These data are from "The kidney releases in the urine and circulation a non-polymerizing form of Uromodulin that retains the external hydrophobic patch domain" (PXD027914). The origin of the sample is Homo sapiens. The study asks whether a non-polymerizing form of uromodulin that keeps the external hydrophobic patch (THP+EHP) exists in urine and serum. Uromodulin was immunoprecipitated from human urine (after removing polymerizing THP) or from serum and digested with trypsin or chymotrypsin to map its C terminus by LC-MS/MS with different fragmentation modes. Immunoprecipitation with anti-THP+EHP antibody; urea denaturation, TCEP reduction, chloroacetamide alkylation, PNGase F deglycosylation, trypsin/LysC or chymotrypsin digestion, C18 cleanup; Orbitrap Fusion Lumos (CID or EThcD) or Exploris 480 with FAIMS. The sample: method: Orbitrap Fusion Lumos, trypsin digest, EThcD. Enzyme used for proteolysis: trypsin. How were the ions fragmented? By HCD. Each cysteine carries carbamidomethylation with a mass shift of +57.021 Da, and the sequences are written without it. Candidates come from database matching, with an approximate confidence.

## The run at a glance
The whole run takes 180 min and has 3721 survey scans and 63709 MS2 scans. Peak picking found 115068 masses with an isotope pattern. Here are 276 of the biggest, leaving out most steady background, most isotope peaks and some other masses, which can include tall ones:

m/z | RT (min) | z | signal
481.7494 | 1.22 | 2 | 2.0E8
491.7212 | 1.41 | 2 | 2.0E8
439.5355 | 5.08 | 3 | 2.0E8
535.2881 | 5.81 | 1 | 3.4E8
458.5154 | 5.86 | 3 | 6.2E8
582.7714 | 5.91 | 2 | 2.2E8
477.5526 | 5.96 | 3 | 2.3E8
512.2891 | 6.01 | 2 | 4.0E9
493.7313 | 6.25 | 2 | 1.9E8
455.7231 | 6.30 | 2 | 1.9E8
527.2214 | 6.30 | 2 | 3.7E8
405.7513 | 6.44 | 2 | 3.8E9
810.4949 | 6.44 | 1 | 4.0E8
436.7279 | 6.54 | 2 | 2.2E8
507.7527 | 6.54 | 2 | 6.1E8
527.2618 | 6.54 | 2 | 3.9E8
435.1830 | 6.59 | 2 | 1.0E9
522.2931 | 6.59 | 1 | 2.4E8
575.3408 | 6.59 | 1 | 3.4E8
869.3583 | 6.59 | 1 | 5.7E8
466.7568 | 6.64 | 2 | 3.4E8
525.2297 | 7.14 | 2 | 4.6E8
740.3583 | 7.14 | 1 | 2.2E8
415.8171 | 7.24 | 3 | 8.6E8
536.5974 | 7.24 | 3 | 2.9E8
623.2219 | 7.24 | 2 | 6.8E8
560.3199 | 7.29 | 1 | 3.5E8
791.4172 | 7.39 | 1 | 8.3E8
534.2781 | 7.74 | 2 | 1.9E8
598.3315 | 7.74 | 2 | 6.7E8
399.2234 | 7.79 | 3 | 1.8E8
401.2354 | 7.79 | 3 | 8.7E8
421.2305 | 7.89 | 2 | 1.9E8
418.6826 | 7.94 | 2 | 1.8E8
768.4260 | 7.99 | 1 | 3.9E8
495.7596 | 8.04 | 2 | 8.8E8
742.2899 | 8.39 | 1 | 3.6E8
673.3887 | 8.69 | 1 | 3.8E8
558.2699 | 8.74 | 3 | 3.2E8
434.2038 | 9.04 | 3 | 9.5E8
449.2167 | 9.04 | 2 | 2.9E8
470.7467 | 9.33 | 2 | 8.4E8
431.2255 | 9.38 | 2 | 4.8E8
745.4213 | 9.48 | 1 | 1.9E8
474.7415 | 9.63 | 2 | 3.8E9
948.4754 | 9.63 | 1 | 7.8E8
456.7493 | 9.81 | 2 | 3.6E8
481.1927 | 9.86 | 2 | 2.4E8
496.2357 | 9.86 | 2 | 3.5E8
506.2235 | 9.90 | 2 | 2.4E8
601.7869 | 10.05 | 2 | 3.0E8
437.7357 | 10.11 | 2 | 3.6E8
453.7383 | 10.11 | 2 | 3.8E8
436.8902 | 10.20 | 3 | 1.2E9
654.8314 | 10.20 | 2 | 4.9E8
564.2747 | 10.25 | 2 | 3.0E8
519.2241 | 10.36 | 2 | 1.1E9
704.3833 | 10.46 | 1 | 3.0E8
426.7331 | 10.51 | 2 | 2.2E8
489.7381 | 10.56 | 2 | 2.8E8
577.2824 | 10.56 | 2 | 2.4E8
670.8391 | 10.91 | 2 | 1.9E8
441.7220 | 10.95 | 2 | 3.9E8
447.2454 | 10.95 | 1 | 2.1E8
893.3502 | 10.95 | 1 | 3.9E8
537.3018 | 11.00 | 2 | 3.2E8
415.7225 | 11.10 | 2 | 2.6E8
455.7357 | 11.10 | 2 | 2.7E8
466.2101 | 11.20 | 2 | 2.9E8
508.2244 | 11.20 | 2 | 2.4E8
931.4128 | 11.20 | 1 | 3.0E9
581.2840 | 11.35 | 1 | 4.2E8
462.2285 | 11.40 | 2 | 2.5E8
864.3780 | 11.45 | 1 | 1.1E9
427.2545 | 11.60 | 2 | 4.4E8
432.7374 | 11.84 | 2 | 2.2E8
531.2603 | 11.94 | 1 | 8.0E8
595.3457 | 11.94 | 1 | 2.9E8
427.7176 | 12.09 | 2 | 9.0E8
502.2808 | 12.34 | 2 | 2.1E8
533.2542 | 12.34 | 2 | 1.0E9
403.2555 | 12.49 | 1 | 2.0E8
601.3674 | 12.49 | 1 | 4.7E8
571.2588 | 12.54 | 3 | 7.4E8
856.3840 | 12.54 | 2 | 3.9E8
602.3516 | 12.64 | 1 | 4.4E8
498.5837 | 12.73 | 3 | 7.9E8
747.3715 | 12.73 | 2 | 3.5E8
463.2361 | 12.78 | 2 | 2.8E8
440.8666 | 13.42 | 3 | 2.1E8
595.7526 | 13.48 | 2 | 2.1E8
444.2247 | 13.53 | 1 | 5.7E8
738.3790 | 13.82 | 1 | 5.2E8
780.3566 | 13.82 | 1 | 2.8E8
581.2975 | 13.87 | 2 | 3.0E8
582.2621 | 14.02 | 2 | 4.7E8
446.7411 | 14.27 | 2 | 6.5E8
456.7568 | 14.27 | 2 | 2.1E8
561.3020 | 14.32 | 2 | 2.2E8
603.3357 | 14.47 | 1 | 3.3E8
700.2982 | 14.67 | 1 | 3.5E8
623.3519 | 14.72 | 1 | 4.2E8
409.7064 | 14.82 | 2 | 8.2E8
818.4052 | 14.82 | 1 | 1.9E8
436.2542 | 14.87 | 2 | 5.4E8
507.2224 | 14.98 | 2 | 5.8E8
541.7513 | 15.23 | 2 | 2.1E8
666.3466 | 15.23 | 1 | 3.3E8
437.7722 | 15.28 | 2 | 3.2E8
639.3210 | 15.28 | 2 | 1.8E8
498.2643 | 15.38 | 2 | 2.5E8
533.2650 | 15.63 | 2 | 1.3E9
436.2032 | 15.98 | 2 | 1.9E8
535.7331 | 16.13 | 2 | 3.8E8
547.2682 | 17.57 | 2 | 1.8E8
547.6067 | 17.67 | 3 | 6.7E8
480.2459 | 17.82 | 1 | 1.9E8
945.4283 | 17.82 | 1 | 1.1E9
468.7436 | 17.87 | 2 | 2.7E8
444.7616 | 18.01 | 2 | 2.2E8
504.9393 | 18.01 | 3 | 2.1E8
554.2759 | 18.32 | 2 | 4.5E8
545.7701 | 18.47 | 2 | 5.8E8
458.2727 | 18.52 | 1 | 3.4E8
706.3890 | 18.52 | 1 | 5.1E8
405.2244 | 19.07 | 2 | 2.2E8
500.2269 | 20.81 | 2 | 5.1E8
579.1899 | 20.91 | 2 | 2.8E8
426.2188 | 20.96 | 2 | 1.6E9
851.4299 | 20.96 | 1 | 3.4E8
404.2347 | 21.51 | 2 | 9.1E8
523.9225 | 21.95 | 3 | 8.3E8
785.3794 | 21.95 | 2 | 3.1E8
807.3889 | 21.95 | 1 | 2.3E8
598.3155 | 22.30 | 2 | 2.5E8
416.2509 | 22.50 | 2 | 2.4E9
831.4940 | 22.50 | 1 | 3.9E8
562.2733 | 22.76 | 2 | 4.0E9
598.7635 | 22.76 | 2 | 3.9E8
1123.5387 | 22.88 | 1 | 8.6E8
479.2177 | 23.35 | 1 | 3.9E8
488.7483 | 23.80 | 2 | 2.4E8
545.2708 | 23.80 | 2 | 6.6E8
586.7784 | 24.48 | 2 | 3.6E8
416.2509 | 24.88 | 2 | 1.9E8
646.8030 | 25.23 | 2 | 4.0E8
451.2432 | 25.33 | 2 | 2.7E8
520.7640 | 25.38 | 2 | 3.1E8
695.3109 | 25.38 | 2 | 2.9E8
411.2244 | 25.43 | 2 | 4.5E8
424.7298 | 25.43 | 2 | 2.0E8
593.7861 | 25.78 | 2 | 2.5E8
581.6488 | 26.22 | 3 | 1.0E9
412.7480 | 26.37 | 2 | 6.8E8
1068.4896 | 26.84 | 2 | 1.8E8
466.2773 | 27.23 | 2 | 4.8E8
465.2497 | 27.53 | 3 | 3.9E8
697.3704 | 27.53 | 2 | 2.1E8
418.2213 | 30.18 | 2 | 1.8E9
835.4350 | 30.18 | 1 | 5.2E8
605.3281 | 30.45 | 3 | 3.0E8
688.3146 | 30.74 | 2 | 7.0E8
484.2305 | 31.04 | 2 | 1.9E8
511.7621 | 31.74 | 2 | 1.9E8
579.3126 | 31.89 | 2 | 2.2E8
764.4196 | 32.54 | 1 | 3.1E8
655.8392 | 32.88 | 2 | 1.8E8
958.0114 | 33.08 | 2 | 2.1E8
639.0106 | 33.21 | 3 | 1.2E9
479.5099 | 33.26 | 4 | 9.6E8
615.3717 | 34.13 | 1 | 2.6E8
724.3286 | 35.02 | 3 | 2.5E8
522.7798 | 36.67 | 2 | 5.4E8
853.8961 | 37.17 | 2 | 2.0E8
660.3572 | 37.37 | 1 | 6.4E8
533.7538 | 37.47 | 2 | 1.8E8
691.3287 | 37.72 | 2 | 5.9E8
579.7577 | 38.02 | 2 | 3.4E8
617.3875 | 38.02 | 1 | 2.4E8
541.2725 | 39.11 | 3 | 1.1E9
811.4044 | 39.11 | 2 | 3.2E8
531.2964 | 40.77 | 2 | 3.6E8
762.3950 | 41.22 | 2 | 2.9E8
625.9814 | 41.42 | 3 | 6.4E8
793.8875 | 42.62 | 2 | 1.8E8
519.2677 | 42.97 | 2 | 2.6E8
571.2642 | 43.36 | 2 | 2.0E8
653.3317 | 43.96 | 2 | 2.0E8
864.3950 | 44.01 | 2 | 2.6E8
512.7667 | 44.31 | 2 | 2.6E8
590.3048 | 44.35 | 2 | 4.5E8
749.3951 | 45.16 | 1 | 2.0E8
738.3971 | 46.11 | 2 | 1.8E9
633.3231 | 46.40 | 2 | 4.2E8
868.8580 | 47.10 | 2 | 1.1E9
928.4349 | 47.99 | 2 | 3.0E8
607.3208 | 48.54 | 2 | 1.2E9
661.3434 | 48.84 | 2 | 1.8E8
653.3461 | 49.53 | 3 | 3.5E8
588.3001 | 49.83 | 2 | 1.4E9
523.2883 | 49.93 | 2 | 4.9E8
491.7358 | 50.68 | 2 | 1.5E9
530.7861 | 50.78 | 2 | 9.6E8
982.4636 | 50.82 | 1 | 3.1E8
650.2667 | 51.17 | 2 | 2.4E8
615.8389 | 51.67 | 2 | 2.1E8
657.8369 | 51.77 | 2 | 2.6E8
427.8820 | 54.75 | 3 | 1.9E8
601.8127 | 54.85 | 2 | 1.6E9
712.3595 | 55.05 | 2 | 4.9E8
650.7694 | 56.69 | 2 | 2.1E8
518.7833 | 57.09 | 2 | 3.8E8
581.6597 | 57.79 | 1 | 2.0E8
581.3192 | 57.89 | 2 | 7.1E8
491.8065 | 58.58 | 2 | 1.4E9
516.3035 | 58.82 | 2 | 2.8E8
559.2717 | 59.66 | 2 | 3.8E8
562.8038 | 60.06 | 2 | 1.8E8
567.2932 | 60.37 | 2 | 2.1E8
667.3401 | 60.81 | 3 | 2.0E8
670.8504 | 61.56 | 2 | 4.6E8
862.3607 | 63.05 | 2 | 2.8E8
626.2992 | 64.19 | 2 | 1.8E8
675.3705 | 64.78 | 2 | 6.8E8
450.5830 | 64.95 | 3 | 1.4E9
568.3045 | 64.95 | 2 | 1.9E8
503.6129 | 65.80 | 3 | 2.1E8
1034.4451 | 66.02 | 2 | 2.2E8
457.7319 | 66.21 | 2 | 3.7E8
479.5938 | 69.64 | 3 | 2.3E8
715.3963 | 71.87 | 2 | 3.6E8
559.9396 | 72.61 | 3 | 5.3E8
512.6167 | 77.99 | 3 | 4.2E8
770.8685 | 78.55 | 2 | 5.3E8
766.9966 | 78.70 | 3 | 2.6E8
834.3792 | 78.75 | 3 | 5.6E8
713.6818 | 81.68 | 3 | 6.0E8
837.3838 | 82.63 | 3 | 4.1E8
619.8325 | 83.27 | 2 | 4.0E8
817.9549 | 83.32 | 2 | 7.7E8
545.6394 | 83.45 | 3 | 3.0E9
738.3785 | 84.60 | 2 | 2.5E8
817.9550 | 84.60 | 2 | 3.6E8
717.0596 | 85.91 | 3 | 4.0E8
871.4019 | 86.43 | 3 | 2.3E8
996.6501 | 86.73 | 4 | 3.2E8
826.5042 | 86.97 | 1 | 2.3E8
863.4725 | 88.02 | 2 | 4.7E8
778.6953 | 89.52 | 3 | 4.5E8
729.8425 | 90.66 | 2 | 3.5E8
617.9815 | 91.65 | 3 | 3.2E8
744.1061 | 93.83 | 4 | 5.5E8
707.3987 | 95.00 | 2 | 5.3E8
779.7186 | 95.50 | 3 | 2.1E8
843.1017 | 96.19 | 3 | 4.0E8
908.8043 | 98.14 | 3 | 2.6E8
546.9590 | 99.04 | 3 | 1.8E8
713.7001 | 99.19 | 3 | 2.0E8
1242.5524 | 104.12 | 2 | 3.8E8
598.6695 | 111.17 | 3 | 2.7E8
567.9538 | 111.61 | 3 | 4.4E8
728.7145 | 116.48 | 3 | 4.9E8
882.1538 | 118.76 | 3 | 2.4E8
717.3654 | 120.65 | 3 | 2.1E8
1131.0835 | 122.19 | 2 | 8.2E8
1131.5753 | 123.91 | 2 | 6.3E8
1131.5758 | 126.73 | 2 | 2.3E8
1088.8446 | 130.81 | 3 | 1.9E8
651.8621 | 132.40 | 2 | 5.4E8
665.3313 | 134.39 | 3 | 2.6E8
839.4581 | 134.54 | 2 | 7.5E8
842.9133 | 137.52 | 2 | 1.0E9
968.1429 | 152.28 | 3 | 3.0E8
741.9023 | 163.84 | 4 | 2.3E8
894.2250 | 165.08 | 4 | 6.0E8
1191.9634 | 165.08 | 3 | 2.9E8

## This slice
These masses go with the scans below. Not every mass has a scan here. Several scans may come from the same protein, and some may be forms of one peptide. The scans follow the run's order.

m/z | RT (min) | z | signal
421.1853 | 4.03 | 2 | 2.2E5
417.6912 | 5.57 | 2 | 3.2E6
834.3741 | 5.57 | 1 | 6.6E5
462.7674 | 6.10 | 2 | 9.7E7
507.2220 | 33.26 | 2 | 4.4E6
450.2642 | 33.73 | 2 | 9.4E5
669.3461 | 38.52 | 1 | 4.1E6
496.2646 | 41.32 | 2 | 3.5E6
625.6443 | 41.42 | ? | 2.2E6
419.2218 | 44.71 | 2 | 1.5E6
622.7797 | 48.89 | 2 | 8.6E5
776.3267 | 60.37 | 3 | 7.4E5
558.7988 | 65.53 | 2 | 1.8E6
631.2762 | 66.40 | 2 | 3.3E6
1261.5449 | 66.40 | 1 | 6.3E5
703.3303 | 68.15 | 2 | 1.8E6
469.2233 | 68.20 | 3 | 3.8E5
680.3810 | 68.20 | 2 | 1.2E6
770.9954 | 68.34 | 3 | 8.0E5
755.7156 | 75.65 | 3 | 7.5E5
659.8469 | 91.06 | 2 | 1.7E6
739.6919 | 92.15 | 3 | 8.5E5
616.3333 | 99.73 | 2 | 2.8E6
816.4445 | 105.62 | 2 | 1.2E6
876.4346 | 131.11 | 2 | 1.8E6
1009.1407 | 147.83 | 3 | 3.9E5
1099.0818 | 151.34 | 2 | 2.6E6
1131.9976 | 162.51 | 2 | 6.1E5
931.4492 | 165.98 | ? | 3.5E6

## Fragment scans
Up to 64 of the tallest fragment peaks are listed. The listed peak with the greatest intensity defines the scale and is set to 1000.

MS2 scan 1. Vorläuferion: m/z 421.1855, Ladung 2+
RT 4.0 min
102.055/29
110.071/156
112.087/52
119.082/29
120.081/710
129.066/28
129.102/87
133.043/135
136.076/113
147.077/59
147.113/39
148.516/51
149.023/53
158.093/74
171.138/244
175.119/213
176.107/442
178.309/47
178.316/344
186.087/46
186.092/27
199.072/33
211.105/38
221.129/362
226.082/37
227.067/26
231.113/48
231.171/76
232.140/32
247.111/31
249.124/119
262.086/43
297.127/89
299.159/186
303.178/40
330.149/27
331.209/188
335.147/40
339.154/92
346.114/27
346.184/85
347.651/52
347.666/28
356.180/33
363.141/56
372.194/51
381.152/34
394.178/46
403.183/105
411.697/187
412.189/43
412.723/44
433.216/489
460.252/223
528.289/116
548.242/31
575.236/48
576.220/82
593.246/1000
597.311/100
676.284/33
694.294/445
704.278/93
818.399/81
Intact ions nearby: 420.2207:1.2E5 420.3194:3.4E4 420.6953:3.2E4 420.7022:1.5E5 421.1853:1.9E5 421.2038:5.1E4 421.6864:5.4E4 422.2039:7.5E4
Hits:
1. FTCSNGR: 99%
Source protein: Low-density lipoprotein receptor-related protein 2 (LRP2, P98164)
Marked peaks:
112.09,Imm-R-NH3
120.08,Imm-F
133.04,Imm-C(cam)
158.09,y1-NH3
175.12,y1
221.13,a2
231.11,b2-H2O
232.14,y2
249.12,b2
262.09,int TC
297.13,y5^2+
346.18,y3
347.65,y6^2+
433.22,y4
575.24,y5-H2O
576.22,y5-NH3
593.25,y5
676.28,y6-H2O
694.29,y6

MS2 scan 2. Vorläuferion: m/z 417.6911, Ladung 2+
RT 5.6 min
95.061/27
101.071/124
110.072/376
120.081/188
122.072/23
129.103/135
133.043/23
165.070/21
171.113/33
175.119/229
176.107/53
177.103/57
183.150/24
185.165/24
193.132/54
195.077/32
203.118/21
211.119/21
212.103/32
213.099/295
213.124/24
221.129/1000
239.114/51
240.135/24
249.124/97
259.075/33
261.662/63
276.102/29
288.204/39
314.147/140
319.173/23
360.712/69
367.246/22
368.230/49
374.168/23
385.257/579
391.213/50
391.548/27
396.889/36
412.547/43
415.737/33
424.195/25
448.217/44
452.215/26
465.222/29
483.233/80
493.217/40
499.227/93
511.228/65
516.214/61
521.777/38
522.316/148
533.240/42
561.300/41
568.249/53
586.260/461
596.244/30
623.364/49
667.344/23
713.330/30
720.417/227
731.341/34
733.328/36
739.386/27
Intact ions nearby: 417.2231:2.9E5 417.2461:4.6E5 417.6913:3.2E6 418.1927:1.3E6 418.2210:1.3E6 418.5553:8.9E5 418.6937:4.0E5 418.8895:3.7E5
Hits:
1. TFSGQTHG: 98%
Source protein: Carboxymethylenebutenolidase homolog (CMBL, Q96DG6)
Marked peaks:
101.07,Imm-Q
110.07,Imm-H
120.08,Imm-F
211.12,int TH-CO
213.10,y2
221.13,a2
239.11,int TH
249.12,b2
314.15,y3
374.17,int SGQT
424.20,y4-H2O
499.23,y5
568.25,y6-H2O
586.26,y6
733.33,y7

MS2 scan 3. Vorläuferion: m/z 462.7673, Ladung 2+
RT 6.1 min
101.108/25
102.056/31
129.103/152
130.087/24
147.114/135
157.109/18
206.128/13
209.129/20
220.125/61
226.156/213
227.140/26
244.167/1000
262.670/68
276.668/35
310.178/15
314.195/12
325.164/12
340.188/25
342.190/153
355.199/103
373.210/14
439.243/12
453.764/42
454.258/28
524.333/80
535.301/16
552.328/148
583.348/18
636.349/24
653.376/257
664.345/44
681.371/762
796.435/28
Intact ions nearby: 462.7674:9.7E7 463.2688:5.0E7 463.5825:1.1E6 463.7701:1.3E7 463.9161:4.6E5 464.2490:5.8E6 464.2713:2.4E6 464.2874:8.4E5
Hits:
1. RGQPLEPK: 99%
Marked peaks:
101.11,Imm-K
102.06,Imm-E
129.10,y1-H2O
130.09,y1-NH3
147.11,y1
220.13,b4^2+
226.16,y2-H2O
227.14,y2-NH3
244.17,y2
276.67,b5^2+
314.20,a3
325.16,b3-NH3
340.19,int PLE
342.19,b3
355.20,y3-H2O
373.21,y3
439.24,b4
453.76,p-H2O^2+
454.26,p-NH3^2+
524.33,a5
535.30,b5-NH3
552.33,b5
583.35,y5
653.38,a6
664.35,b6-NH3
681.37,b6

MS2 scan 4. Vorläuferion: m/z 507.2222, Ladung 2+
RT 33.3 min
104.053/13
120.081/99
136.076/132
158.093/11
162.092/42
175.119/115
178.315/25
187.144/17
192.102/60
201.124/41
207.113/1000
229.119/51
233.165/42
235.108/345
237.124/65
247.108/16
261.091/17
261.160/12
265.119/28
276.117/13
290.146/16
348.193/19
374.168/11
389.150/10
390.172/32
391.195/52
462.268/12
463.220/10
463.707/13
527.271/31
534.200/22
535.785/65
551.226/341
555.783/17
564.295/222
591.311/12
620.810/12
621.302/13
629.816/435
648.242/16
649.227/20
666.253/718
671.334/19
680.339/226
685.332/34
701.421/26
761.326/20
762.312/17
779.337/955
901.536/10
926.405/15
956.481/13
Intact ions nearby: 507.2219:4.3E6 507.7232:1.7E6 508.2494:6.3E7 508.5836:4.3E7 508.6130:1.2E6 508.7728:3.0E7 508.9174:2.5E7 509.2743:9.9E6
Hits:
1. SFLDCTN[Deamidated]R: 99%
Source protein: Low-density lipoprotein receptor-related protein 2 (LRP2, P98164)
Marked peaks:
120.08,Imm-F
158.09,y1-NH3
175.12,y1
201.12,int LD-CO
207.11,a2
229.12,int LD
233.17,int FL-CO
235.11,b2
261.16,int FL
276.12,y4^2+
290.15,y2
348.19,b3
374.17,y3-NH3
389.15,int LDC
390.17,y6^2+
391.20,y3
463.22,b4
463.71,y7^2+
534.20,y4-NH3
551.23,y4
648.24,y5-H2O
649.23,y5-NH3
666.25,y5
761.33,y6-H2O
762.31,y6-NH3
779.34,y6
926.41,y7

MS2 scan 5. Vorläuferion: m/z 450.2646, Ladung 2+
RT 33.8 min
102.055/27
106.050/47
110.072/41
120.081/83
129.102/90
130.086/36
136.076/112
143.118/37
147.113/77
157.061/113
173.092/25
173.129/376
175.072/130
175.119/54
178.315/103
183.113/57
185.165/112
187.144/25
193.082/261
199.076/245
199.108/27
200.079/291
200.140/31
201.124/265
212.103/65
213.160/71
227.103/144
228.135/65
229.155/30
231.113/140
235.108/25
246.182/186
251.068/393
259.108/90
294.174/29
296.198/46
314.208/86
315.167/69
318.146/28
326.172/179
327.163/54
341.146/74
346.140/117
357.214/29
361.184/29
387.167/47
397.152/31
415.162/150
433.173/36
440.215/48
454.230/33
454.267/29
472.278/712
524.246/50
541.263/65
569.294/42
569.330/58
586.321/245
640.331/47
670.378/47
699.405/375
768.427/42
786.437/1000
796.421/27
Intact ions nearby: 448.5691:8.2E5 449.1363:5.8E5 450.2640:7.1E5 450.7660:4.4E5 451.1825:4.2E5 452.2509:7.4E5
Hits:
1. ISLNPEVK: 99%
Source protein: Low-density lipoprotein receptor-related protein 2 (LRP2, P98164)
Marked peaks:
102.06,Imm-E
129.10,y1-H2O
130.09,y1-NH3
147.11,y1
173.13,a2
183.11,b2-H2O
199.11,int PE-CO
200.14,int LN-CO
201.12,b2
212.10,int NP
227.10,int PE
228.14,int LN
229.16,y2-NH3
246.18,y2
296.20,b3-H2O
314.21,b3
315.17,int SLN
326.17,int PEV
341.15,int NPE
357.21,y3-H2O
440.22,int NPEV
454.23,int LNPE
454.27,y4-H2O
472.28,y4
569.29,y5-NH3
586.32,y5
699.41,y6
768.43,y7-H2O
786.44,y7

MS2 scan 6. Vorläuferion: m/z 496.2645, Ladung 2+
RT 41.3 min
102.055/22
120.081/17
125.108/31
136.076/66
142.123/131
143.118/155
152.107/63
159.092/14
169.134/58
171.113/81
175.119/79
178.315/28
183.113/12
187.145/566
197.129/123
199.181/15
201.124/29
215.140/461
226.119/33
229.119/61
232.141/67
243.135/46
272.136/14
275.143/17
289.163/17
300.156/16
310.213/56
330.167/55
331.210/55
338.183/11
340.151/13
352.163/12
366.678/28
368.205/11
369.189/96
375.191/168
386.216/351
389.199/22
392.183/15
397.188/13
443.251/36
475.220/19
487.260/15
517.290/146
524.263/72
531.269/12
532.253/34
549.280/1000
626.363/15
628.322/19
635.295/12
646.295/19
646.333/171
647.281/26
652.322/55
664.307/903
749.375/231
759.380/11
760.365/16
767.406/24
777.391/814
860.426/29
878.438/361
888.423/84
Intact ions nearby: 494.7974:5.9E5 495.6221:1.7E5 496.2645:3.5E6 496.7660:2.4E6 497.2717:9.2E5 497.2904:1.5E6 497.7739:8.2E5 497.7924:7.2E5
Hits:
1. LTIDYPNR: 99%
Source protein: Low-density lipoprotein receptor-related protein 2 (LRP2, P98164)
Marked peaks:
136.08,Imm-Y
175.12,y1
187.15,a2
197.13,b2-H2O
201.12,int ID-CO
215.14,b2
229.12,int ID
272.14,y2-NH3
275.14,y4^2+
289.16,y2
310.21,b3-H2O
330.17,int TID
368.21,y3-H2O
369.19,y3-NH3
386.22,y3
389.20,y6^2+
392.18,int IDY
443.25,b4
487.26,p-H2O^2+
531.27,y4-H2O
532.25,y4-NH3
549.28,y4
646.30,y5-H2O
647.28,y5-NH3
664.31,y5
759.38,y6-H2O
760.37,y6-NH3
777.39,y6
860.43,y7-H2O
878.44,y7

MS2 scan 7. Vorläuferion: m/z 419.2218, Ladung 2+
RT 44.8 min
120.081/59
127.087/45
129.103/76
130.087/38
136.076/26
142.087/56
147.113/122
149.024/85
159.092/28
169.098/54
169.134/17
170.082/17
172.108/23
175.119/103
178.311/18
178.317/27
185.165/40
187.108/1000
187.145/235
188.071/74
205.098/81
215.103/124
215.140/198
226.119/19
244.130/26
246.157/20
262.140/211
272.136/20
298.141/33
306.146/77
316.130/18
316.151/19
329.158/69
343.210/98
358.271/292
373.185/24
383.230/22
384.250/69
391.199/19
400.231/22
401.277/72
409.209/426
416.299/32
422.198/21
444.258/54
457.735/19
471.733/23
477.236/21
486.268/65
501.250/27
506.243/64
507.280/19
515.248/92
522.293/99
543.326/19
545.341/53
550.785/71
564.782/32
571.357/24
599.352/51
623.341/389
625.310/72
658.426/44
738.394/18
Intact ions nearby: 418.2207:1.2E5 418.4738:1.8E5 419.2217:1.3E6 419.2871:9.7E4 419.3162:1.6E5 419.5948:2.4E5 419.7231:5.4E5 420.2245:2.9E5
Hits:
1. DVTIFDK: 99%
Source protein: Low-density lipoprotein receptor-related protein 2 (LRP2, P98164)
Marked peaks:
120.08,Imm-F
129.10,y1-H2O
130.09,y1-NH3
147.11,y1
187.11,a2
187.15,int TI-CO
215.10,b2
215.14,int TI
244.13,y2-H2O
262.14,y2
298.14,b3-H2O
316.15,b3
391.20,y3-H2O
409.21,y3
477.24,int TIFD
522.29,y4
623.34,y5

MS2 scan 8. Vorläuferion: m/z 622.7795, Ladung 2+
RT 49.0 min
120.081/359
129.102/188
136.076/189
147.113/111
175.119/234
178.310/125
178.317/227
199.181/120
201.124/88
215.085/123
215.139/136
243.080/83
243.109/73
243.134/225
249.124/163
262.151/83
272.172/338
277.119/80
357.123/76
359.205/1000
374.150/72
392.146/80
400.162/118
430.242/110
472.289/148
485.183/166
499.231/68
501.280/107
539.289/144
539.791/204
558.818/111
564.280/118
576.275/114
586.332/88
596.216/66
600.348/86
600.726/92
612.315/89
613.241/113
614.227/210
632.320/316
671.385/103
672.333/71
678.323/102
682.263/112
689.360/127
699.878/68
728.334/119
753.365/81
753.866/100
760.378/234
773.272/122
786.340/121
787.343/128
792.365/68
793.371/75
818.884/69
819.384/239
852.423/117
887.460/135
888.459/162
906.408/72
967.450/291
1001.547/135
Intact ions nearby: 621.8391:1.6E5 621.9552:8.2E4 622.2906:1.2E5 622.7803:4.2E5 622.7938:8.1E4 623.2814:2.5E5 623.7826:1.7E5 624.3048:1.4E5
Hits:
1. CVNQ[Ammonia-loss]QCIPSR: 45%
2. CVN[Ammonia-loss]QQCIPSR: 30%
3. another sequence or form: 25%
These differ only in where the modification sits.
Source protein: Low-density lipoprotein receptor-related protein 2 (LRP2, P98164), if the peptide is right
Marked peaks for the first candidate:
175.12,y1
262.15,y2
357.12,b3-NH3
359.21,y3
374.15,b3
472.29,y4
485.18,b4
499.23,int QCIP
596.22,b5-NH3
613.24,b5
632.32,y5
760.38,y6
773.27,b6
967.45,y8-H2O

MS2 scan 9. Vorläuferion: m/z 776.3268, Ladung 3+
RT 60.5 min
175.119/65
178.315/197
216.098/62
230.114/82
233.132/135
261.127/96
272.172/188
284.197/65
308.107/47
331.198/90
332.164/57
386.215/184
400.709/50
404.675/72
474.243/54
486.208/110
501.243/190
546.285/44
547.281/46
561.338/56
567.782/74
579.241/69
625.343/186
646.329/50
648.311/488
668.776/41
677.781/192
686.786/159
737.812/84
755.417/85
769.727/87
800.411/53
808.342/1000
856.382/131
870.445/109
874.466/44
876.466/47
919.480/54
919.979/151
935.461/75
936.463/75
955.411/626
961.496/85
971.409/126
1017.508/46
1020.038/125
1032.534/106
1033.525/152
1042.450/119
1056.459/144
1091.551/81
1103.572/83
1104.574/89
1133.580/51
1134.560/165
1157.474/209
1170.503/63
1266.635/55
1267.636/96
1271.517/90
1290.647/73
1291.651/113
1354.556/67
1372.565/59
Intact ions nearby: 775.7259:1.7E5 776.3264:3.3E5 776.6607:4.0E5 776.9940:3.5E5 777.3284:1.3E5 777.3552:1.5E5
Hits:
1. M[Oxidation]LAQHCVDAN[Deamidated]NTFCFDNPR: 99%
Source protein: Low-density lipoprotein receptor-related protein 2 (LRP2, P98164)
Marked peaks:
175.12,y1
216.10,int NT
233.13,a2
261.13,b2
272.17,y2
308.11,int FC
332.16,b3
386.22,y3
404.68,y6^2+
486.21,b8^2+
501.24,y4
579.24,b10^2+
648.31,y5
677.78,b12-H2O^2+
686.79,b12^2+
808.34,y6
856.38,b7
955.41,y7
971.41,b8
1042.45,b9
1056.46,y8
1157.47,b10
1170.50,y9
1271.52,b11
1354.56,b12-H2O
1372.57,b12

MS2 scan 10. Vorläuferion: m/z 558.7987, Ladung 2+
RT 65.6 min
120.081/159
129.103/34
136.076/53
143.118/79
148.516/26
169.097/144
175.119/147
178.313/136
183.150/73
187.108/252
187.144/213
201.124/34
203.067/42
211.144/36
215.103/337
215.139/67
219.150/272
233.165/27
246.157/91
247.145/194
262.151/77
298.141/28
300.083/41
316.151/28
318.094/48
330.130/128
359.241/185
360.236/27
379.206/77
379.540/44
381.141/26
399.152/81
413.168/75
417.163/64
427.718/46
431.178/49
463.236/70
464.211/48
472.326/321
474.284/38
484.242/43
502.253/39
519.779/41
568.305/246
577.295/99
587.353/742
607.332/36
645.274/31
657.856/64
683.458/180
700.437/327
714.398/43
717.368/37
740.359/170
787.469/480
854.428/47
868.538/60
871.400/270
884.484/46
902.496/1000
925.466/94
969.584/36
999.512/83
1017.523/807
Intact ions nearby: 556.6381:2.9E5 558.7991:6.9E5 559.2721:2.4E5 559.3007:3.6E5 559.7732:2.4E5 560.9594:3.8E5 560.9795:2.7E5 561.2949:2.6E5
Hits:
1. VDDSLDIIAR: 99%
Source protein: Low-density lipoprotein receptor-related protein 2 (LRP2, P98164)
Marked peaks:
175.12,y1
187.11,a2
201.12,int SL
203.07,int DS
215.10,b2
246.16,y2
298.14,int DSL-H2O
300.08,int DDS-H2O
316.15,int DSL
318.09,int DDS
330.13,b3
359.24,y3
399.15,b4-H2O
417.16,b4
431.18,int DDSL
472.33,y4
587.35,y5
645.27,b6
700.44,y6
787.47,y7
884.48,y8-H2O
902.50,y8
999.51,y9-H2O
1017.52,y9

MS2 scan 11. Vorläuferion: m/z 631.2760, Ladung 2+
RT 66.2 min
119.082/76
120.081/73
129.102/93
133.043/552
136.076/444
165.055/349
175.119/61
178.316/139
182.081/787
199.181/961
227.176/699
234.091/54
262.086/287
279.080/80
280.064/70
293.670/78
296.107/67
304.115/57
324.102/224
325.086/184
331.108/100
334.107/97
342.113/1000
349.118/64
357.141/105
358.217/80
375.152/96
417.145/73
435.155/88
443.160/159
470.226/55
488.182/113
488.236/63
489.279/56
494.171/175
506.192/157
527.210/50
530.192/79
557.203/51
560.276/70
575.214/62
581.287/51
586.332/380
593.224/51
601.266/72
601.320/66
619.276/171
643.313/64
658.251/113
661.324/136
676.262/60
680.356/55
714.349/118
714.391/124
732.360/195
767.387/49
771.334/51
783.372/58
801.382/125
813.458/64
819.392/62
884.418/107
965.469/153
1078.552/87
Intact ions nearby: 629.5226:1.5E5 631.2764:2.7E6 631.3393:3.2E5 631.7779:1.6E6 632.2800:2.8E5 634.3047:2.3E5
Hits:
1. LIMSDTASTCY: 99%
Marked peaks:
133.04,Imm-C(cam)
136.08,Imm-Y
182.08,y1
199.18,a2
227.18,b2
234.09,int TC-CO
262.09,int TC
304.12,int SDT
324.10,y2-H2O
331.11,int STC-H2O
334.11,int MSD
342.11,y2
349.12,int STC
358.22,b3
375.15,int SDTA
435.16,int MSDT
443.16,y3
530.19,y4
560.28,b5
643.31,b6-H2O
661.32,b6
714.35,b7-H2O
732.36,b7
801.38,b8-H2O
819.39,b8

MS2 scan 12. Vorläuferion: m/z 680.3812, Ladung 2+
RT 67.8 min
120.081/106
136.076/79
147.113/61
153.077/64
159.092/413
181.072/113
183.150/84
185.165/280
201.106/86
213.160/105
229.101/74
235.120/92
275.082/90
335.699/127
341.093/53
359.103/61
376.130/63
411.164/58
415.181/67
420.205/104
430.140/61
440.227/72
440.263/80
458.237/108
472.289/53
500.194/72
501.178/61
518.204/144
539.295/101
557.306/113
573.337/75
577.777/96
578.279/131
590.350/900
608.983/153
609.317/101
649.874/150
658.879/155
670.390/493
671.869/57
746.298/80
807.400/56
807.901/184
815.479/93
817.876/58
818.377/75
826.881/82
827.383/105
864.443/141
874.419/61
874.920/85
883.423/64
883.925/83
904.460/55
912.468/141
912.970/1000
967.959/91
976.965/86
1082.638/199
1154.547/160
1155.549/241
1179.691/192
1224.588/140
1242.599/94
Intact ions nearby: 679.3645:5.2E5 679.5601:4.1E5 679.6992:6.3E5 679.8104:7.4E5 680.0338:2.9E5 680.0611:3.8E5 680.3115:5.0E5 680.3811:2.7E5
Hits: unidentified

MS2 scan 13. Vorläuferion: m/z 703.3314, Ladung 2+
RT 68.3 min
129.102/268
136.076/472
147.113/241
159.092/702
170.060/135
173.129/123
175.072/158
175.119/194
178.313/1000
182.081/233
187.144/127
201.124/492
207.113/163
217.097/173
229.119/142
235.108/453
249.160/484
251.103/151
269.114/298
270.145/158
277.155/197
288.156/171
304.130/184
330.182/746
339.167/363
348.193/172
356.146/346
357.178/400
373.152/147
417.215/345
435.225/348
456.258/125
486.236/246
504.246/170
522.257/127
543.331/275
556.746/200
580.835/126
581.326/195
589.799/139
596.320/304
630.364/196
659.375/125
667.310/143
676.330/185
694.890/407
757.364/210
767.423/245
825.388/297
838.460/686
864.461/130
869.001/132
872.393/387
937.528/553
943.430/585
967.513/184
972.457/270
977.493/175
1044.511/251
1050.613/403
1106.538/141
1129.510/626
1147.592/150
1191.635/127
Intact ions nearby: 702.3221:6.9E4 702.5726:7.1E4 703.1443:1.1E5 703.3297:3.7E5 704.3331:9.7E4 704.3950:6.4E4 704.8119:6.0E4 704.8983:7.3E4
Hits:
1. LYWADWDTHAK: 99%
Source protein: Low-density lipoprotein receptor-related protein 2 (LRP2, P98164)
Marked peaks:
129.10,y1-H2O
136.08,Imm-Y
147.11,y1
159.09,Imm-W
201.12,y2-NH3
249.16,a2
277.16,b2
373.15,int WAD
456.26,y4
556.75,y9-NH3^2+
757.36,y6
872.39,y7
943.43,y8
1129.51,y9

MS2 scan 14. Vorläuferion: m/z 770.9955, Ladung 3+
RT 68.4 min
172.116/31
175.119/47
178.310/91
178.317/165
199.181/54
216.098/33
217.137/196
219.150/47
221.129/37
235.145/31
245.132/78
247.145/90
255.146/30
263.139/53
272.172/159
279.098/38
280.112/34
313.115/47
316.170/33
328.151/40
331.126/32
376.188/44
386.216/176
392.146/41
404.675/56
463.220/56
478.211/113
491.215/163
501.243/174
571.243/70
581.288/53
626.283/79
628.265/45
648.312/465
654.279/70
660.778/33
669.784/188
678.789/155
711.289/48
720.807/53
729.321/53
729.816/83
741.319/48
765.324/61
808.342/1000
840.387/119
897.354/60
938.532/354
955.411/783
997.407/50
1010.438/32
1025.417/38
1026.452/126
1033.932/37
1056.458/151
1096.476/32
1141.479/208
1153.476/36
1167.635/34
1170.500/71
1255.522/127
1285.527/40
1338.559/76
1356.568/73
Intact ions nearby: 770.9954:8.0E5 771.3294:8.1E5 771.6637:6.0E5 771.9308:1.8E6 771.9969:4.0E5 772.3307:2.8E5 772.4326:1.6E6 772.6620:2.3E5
Relative to scan 9, this peptide measures about 15.99 Da lighter. Recurring here: that scan's y2, y3, y4, y5, y6, y6^2+, y8 and y9. Moved by the same mass, divided by the ion's charge: that scan's b2 to 245.13, b3 to 316.17, b7 to 840.39, b8 to 955.41, b8^2+ to 478.21.
Hits:
1. MLAQHCVDAN[Deamidated]NTFCFDNPR: 99%
Source protein: Low-density lipoprotein receptor-related protein 2 (LRP2, P98164)
Marked peaks:
175.12,y1
216.10,int NT
217.14,a2
245.13,b2
255.15,y2-NH3
272.17,y2
313.12,int N[Deamidated]NT-H2O
316.17,b3
331.13,int N[Deamidated]NT
386.22,y3
404.68,y6^2+
478.21,b8^2+
501.24,y4
571.24,b10^2+
581.29,b5
628.27,b11^2+
648.31,y5
669.78,b12-H2O^2+
678.79,b12^2+
741.32,b6
765.32,p-NH3^3+
808.34,y6
840.39,b7
897.35,b15-NH3^2+
955.41,b8
1025.42,y17-NH3^2+
1026.45,b9
1033.93,y17^2+
1056.46,y8
1141.48,b10
1153.48,y9-NH3
1170.50,y9
1255.52,b11
1285.53,y10
1338.56,b12-H2O
1356.57,b12

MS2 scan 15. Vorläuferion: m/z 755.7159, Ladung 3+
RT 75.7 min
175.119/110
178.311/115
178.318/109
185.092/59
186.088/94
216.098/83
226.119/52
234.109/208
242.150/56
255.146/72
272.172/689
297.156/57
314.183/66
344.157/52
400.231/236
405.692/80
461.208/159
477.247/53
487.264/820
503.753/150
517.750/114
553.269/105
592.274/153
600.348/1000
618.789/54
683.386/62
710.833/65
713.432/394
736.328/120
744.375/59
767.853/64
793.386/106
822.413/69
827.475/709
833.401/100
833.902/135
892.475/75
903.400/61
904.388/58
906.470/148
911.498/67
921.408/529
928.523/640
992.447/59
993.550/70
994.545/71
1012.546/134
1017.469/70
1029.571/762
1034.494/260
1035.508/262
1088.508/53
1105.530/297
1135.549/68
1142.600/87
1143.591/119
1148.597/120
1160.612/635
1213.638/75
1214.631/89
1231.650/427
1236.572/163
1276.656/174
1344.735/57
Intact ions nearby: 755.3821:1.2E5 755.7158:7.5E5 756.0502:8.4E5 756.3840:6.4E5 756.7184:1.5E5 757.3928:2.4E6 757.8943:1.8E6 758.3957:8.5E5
Hits:
1. ANKYDGSGQIAMTTNLLSQPR: 99%
Source protein: Low-density lipoprotein receptor-related protein 2 (LRP2, P98164)
Marked peaks:
175.12,y1
186.09,b2
216.10,int TN
226.12,int QP
242.15,int QI
255.15,y2-NH3
272.17,y2
297.16,b3-NH3
314.18,b3
400.23,y3
461.21,b9^2+
477.25,b4
487.26,y4
517.75,b10^2+
553.27,b11^2+
592.27,b5
600.35,y5
618.79,b12^2+
710.83,b14-H2O^2+
713.43,y6
736.33,b7
767.85,b15-H2O^2+
827.48,y7
833.40,b16^2+
833.90,b16^2+ isotope
903.40,b9-H2O
904.39,b9-NH3
911.50,y8-NH3
921.41,b9
928.52,y8
1012.55,y9-NH3
1017.47,b10-NH3
1029.57,y9
1034.49,b10
1088.51,b11-NH3
1105.53,b11
1142.60,y10-H2O
1143.59,y10-NH3
1160.61,y10
1213.64,y11-H2O
1214.63,y11-NH3
1231.65,y11
1236.57,b12
1344.74,y12

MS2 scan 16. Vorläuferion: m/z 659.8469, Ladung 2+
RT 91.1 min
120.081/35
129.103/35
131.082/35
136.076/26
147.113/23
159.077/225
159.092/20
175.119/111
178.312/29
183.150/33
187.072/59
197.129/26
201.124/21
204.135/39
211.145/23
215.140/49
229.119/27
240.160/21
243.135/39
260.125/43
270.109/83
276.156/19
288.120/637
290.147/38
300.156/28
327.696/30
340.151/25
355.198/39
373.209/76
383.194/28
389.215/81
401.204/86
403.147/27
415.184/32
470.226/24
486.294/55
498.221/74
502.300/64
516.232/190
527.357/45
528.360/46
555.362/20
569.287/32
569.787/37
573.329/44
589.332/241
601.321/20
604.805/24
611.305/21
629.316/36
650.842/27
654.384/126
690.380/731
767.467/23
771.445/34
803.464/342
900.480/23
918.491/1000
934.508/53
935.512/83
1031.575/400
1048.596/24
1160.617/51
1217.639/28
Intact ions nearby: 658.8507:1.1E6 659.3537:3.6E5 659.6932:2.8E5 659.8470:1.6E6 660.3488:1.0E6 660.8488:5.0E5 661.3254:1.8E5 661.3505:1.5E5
Hits:
1. TGEIN[Deamidated]ITSIVDR: 99%
Source protein: Desmoglein-1 (DSG1, Q02413), a common contaminant
Marked peaks:
131.08,a2
159.08,b2
175.12,y1
187.07,int GE
197.13,int IT-H2O
201.12,int SI
215.14,int IT
229.12,int IN[Deamidated]
243.14,int EI
260.13,a3
270.11,b3-H2O
288.12,b3
290.15,y2
300.16,int GEI
373.21,a4
383.19,b4-H2O
389.22,y3
401.20,b4
415.18,int GEIN[Deamidated]
498.22,b5-H2O
502.30,y4
516.23,b5
589.33,y5
601.32,a6
611.31,b6-H2O
629.32,b6
650.84,p-H2O^2+
690.38,y6
803.46,y7
900.48,y8-H2O
918.49,y8
1031.58,y9
1160.62,y10
1217.64,y11

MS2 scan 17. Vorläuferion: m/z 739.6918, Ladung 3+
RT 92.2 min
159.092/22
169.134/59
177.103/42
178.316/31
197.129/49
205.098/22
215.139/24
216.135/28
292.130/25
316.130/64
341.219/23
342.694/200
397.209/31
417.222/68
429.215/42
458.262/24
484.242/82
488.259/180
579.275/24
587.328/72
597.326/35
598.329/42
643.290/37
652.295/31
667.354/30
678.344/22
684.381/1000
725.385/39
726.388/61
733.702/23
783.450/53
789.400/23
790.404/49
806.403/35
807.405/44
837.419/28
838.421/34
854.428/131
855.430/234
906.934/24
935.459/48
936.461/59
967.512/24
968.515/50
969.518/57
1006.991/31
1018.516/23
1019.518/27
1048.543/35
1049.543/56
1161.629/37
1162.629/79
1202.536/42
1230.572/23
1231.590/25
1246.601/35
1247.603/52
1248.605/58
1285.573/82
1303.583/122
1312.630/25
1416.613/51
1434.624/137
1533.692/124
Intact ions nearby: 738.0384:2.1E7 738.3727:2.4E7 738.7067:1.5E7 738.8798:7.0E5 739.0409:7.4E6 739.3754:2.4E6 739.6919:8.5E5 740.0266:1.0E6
Hits:
1. GFSLELSDHSETMVPVAGQGR: 99%
Source protein: Low-density lipoprotein receptor-related protein 2 (LRP2, P98164)
Marked peaks:
169.13,int VP-CO
177.10,a2
197.13,int VP
205.10,b2
292.13,b3
342.69,y7^2+
417.22,y4
429.22,int TMVP
488.26,y5
587.33,y6
643.29,b12-H2O^2+
652.30,b12^2+
667.35,y7-NH3
684.38,y7
783.45,y8
906.93,y17^2+
1006.99,y19^2+
1202.54,b11
1285.57,b12-H2O
1303.58,b12
1416.61,b13-H2O
1434.62,b13
1533.69,b14

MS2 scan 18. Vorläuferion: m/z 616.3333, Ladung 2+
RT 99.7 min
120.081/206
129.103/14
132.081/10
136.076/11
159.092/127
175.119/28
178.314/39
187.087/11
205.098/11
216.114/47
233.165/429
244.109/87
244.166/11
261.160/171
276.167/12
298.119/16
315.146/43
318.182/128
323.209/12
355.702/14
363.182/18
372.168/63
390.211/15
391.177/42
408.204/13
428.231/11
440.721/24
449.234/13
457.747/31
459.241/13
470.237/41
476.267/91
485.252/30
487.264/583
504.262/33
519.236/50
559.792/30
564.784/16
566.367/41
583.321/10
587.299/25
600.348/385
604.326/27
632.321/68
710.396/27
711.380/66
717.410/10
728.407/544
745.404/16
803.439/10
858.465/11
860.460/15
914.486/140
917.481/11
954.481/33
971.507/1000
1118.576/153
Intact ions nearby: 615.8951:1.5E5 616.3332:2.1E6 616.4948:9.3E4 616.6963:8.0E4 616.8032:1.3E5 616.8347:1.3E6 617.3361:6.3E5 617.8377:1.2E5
Hits:
1. IFGWQLPNTR: 99%
Source protein: Carboxymethylenebutenolidase homolog (CMBL, Q96DG6)
Marked peaks:
120.08,Imm-F
159.09,Imm-W
175.12,y1
205.10,int FG
216.11,int GW-CO
233.17,a2
244.11,int GW
261.16,b2
276.17,y2
315.15,int WQ
318.18,b3
355.70,y6-H2O^2+
372.17,int GWQ
390.21,y3
391.18,int FGW
428.23,int WQL
449.23,y7-NH3^2+
457.75,y7^2+
470.24,y4-NH3
476.27,a4
485.25,int GWQL
487.26,y4
504.26,b4
519.24,int FGWQ
559.79,y9^2+
583.32,y5-NH3
600.35,y5
604.33,a5
632.32,b5
710.40,y6-H2O
711.38,y6-NH3
717.41,a6
728.41,y6
745.40,b6
914.49,y7
954.48,y8-NH3
971.51,y8
1118.58,y9

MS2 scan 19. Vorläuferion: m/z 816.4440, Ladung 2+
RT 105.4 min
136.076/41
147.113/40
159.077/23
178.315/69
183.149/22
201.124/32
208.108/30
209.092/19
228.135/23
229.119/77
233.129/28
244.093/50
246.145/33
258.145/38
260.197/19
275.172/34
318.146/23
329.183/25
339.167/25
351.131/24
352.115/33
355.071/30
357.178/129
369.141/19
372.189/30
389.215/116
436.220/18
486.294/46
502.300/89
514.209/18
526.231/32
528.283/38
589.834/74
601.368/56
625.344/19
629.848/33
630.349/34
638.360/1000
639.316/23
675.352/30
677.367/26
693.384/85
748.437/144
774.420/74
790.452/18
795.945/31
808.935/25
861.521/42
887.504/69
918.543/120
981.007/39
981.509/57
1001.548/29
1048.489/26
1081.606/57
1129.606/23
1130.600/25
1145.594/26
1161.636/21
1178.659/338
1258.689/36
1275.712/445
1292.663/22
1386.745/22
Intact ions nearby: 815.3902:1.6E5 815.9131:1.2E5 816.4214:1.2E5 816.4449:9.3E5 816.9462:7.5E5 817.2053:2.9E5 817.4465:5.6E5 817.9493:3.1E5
Hits:
1. IDQPPYGIFVINQK: 99%
Source protein: Desmoglein-1 (DSG1, Q02413), a common contaminant
Marked peaks:
136.08,Imm-Y
147.11,y1
201.12,a2
228.14,int IN
229.12,b2
244.09,int DQ
258.15,y2-NH3
275.17,y2
318.15,int PYG
329.18,a3
339.17,b3-H2O
357.18,b3
372.19,y3-NH3
389.22,y3
436.22,b4-H2O
502.30,y4
528.28,int PPYGI
589.83,y10^2+
601.37,y5
629.85,y11-NH3^2+
630.35,y11-NH3^2+ isotope
638.36,y11^2+
675.35,int PPYGIF
677.37,int PYGIFV
748.44,y6
861.52,y7
918.54,y8
1081.61,y9
1130.60,b10
1161.64,y10-NH3
1178.66,y10
1258.69,y11-NH3
1275.71,y11
1386.75,y12-NH3

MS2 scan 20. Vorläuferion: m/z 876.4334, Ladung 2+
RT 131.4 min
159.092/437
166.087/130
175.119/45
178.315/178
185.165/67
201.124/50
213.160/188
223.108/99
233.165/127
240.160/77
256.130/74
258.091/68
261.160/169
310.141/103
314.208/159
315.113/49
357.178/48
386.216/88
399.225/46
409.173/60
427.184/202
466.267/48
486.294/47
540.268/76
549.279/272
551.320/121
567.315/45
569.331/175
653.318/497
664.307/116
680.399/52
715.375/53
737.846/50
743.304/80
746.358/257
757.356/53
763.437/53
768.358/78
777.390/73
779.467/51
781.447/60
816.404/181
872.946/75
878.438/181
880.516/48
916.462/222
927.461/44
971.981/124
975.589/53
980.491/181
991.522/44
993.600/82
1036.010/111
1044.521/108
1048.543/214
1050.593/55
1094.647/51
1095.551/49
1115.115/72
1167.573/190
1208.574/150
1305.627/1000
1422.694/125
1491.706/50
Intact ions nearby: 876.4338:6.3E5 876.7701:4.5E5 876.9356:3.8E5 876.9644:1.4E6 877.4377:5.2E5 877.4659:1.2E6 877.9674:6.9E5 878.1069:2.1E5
Compared with scan 6, this peptide measures about 760.34 Da heavier. Recurring here: that scan's y1, y3, y4, y5, y6 and y7.
Hits:
1. IFWPCGLTIDYPNR: 99%
Source protein: Low-density lipoprotein receptor-related protein 2 (LRP2, P98164)
Marked peaks:
159.09,Imm-W
175.12,y1
233.17,a2
258.09,int PC
261.16,b2
315.11,int PCG
386.22,y3
549.28,y4
653.32,y11^2+
664.31,y5
737.85,y12-NH3^2+
746.36,y12^2+
777.39,y6
878.44,y7
991.52,y8
1048.54,y9
1208.57,y10
1305.63,y11
1491.71,y12

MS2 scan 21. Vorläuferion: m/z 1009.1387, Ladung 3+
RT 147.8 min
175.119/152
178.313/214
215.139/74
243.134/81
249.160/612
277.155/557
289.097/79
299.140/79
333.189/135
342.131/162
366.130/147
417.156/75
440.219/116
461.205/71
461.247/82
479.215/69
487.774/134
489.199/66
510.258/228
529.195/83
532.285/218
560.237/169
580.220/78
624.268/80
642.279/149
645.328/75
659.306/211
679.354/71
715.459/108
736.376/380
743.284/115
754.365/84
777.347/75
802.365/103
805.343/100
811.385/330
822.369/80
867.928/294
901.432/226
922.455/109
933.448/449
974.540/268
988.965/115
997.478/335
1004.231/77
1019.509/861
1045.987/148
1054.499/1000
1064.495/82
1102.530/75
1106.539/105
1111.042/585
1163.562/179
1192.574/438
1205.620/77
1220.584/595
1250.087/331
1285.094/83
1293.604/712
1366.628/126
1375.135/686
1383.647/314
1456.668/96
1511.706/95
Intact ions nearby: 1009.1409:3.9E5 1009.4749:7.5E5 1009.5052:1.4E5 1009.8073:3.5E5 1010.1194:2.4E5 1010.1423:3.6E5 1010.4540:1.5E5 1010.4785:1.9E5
Hits:
1. IYYSDYLNQMINSMAEDGSN[Deamidated]RTVIAR: 95%
Source protein: Low-density lipoprotein receptor-related protein 2 (LRP2, P98164)
Marked peaks:
175.12,y1
249.16,a2
277.16,b2
366.13,int YSD
440.22,b3
479.22,int SDYL
487.77,y9^2+
529.20,int YYSD
624.27,b5-H2O
642.28,b5
645.33,y12^2+
715.46,y6
754.37,y14^2+
777.35,a6
805.34,b6
811.39,y15^2+
867.93,y16^2+
933.45,y17^2+
974.54,y9
988.97,y18-NH3^2+
997.48,y18^2+
1045.99,y19-NH3^2+
1054.50,y19^2+
1102.53,y20-NH3^2+
1111.04,y20^2+
1192.57,y21^2+
1250.09,y22^2+
1285.09,y23-NH3^2+
1293.60,y23^2+
1366.63,y24-NH3^2+
1375.14,y24^2+
1456.67,y25^2+

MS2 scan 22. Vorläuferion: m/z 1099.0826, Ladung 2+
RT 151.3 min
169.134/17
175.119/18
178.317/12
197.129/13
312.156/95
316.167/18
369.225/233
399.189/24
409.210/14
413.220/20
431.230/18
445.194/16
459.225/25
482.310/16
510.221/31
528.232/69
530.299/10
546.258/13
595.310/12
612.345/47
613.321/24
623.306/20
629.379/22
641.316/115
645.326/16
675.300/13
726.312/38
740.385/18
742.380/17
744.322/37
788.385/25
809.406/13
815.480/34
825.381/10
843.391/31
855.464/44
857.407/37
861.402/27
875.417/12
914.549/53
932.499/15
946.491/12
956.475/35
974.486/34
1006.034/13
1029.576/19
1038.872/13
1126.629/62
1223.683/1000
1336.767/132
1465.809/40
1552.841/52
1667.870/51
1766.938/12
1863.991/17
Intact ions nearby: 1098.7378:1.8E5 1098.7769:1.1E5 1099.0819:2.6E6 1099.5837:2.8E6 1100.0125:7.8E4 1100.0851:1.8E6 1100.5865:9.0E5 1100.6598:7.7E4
Hits:
1. VSFPVDSELPPN[Deamidated]VSVFIPPR: 99%
Marked peaks:
169.13,int PV-CO
175.12,y1
197.13,int PV
312.16,int PVD
316.17,b3-H2O
369.23,y3
399.19,int PVDS
409.21,int PPN[Deamidated]V
413.22,b4-H2O
431.23,b4
445.19,int DSEL
459.23,int FPVD
482.31,y4
528.23,int PVDSE
530.30,b5
595.31,int PPN[Deamidated]VSV
612.35,y11^2+
629.38,y5
641.32,int PVDSEL
645.33,b6
815.48,y7
843.39,b8-H2O
861.40,b8
914.55,y8
932.50,y17^2+
946.49,a9
956.48,b9-H2O
974.49,b9
1006.03,y18^2+
1029.58,y9
1126.63,y10
1223.68,y11
1336.77,y12
1465.81,y13
1552.84,y14
1667.87,y15
1766.94,y16
1863.99,y17

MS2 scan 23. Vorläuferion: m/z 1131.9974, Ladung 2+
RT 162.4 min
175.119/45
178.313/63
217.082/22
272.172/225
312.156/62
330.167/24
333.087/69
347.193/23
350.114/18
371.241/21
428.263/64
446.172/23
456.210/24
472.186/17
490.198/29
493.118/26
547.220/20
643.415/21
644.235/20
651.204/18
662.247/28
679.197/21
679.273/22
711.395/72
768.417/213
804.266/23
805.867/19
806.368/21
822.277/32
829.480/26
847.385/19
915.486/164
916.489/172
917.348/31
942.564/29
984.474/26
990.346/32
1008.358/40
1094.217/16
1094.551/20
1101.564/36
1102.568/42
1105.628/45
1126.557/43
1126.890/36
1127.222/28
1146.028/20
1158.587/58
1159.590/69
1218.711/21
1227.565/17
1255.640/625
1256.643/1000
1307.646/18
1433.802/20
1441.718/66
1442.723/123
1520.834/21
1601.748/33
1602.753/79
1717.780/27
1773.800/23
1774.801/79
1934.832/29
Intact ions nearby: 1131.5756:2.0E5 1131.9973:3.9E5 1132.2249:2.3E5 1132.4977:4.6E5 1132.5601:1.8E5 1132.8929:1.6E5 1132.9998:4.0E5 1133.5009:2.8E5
Hits:
1. DTLCGDCWPGWFGPWGVPR: 99%
Source protein: Tumor necrosis factor receptor superfamily member 19L (RELT, Q969Z4)
Marked peaks:
175.12,y1
217.08,b2
272.17,y2
312.16,b3-H2O
330.17,b3
333.09,int CGD
371.24,y3
428.26,y4
446.17,int LCGD
472.19,b4-H2O
490.20,b4
493.12,int CGDC
547.22,b5
644.24,b6-H2O
662.25,b6
711.40,y6
768.42,y7
804.27,b7-H2O
822.28,b7
915.49,y8
916.49,y8 isotope
990.35,b8-H2O
1008.36,b8
1101.56,y9
1102.57,y9 isotope
1158.59,y10
1159.59,y10 isotope
1255.64,y11
1441.72,y12
1601.75,y13
1773.80,y15

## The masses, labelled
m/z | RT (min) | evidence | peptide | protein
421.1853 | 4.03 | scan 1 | FTCSNGR | LRP2
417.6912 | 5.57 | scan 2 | TFSGQTHG | CMBL
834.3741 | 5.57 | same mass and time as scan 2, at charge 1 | TFSGQTHG | CMBL
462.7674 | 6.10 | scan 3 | RGQPLEPK | -
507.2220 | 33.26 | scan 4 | SFLDCTN[Deamidated]R | LRP2
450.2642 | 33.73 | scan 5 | ISLNPEVK | LRP2
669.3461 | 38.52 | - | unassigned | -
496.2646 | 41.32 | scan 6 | LTIDYPNR | LRP2
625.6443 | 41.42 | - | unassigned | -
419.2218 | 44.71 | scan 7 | DVTIFDK | LRP2
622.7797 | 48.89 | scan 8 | CVNQ[Ammonia-loss]QCIPSR (only a guess) | LRP2, if the peptide is right
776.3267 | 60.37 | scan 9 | M[Oxidation]LAQHCVDAN[Deamidated]NTFCFDNPR | LRP2
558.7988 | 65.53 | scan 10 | VDDSLDIIAR | LRP2
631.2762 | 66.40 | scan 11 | LIMSDTASTCY | -
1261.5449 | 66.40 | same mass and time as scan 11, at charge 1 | LIMSDTASTCY | -
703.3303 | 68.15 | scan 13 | LYWADWDTHAK | LRP2
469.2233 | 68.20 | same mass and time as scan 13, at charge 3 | LYWADWDTHAK | LRP2
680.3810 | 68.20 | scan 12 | unassigned | -
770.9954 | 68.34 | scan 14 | MLAQHCVDAN[Deamidated]NTFCFDNPR | LRP2
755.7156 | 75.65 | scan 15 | ANKYDGSGQIAMTTNLLSQPR | LRP2
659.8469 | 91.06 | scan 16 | TGEIN[Deamidated]ITSIVDR | DSG1, a contaminant
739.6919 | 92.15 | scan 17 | GFSLELSDHSETMVPVAGQGR | LRP2
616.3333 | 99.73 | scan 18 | IFGWQLPNTR | CMBL
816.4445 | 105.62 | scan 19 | IDQPPYGIFVINQK | DSG1, a contaminant
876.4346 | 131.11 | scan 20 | IFWPCGLTIDYPNR | LRP2
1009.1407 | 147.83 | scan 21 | IYYSDYLNQMINSMAEDGSN[Deamidated]RTVIAR | LRP2
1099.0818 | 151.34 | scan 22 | VSFPVDSELPPN[Deamidated]VSVFIPPR | -
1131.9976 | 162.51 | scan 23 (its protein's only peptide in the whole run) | DTLCGDCWPGWFGPWGVPR | RELT (rests on one peptide)
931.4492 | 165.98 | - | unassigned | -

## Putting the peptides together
- Scans 1, 4, 5, 6, 7, 9, 10, 13, 14, 15, 17, 20 and 21: 12 peptides of Low-density lipoprotein receptor-related protein 2 (LRP2, P98164). These scans cover residues 1597-1610, 1759-1766, 2075-2095, 2218-2225, 2251-2260, 2325-2331, 2480-2505, 2521-2531, 2618-2638, 2705-2711 and 3306-3324 of its 4655 residues. Scan 8 may belong here too.
- Scans 2 and 18: 2 peptides of Carboxymethylenebutenolidase homolog (CMBL, Q96DG6). These scans cover residues 51-60 and 206-213 of its 245 residues.
- Scans 16 and 19: 2 peptides of Desmoglein-1 (DSG1, Q02413), a common contaminant. These scans cover residues 92-117 of its 1049 residues.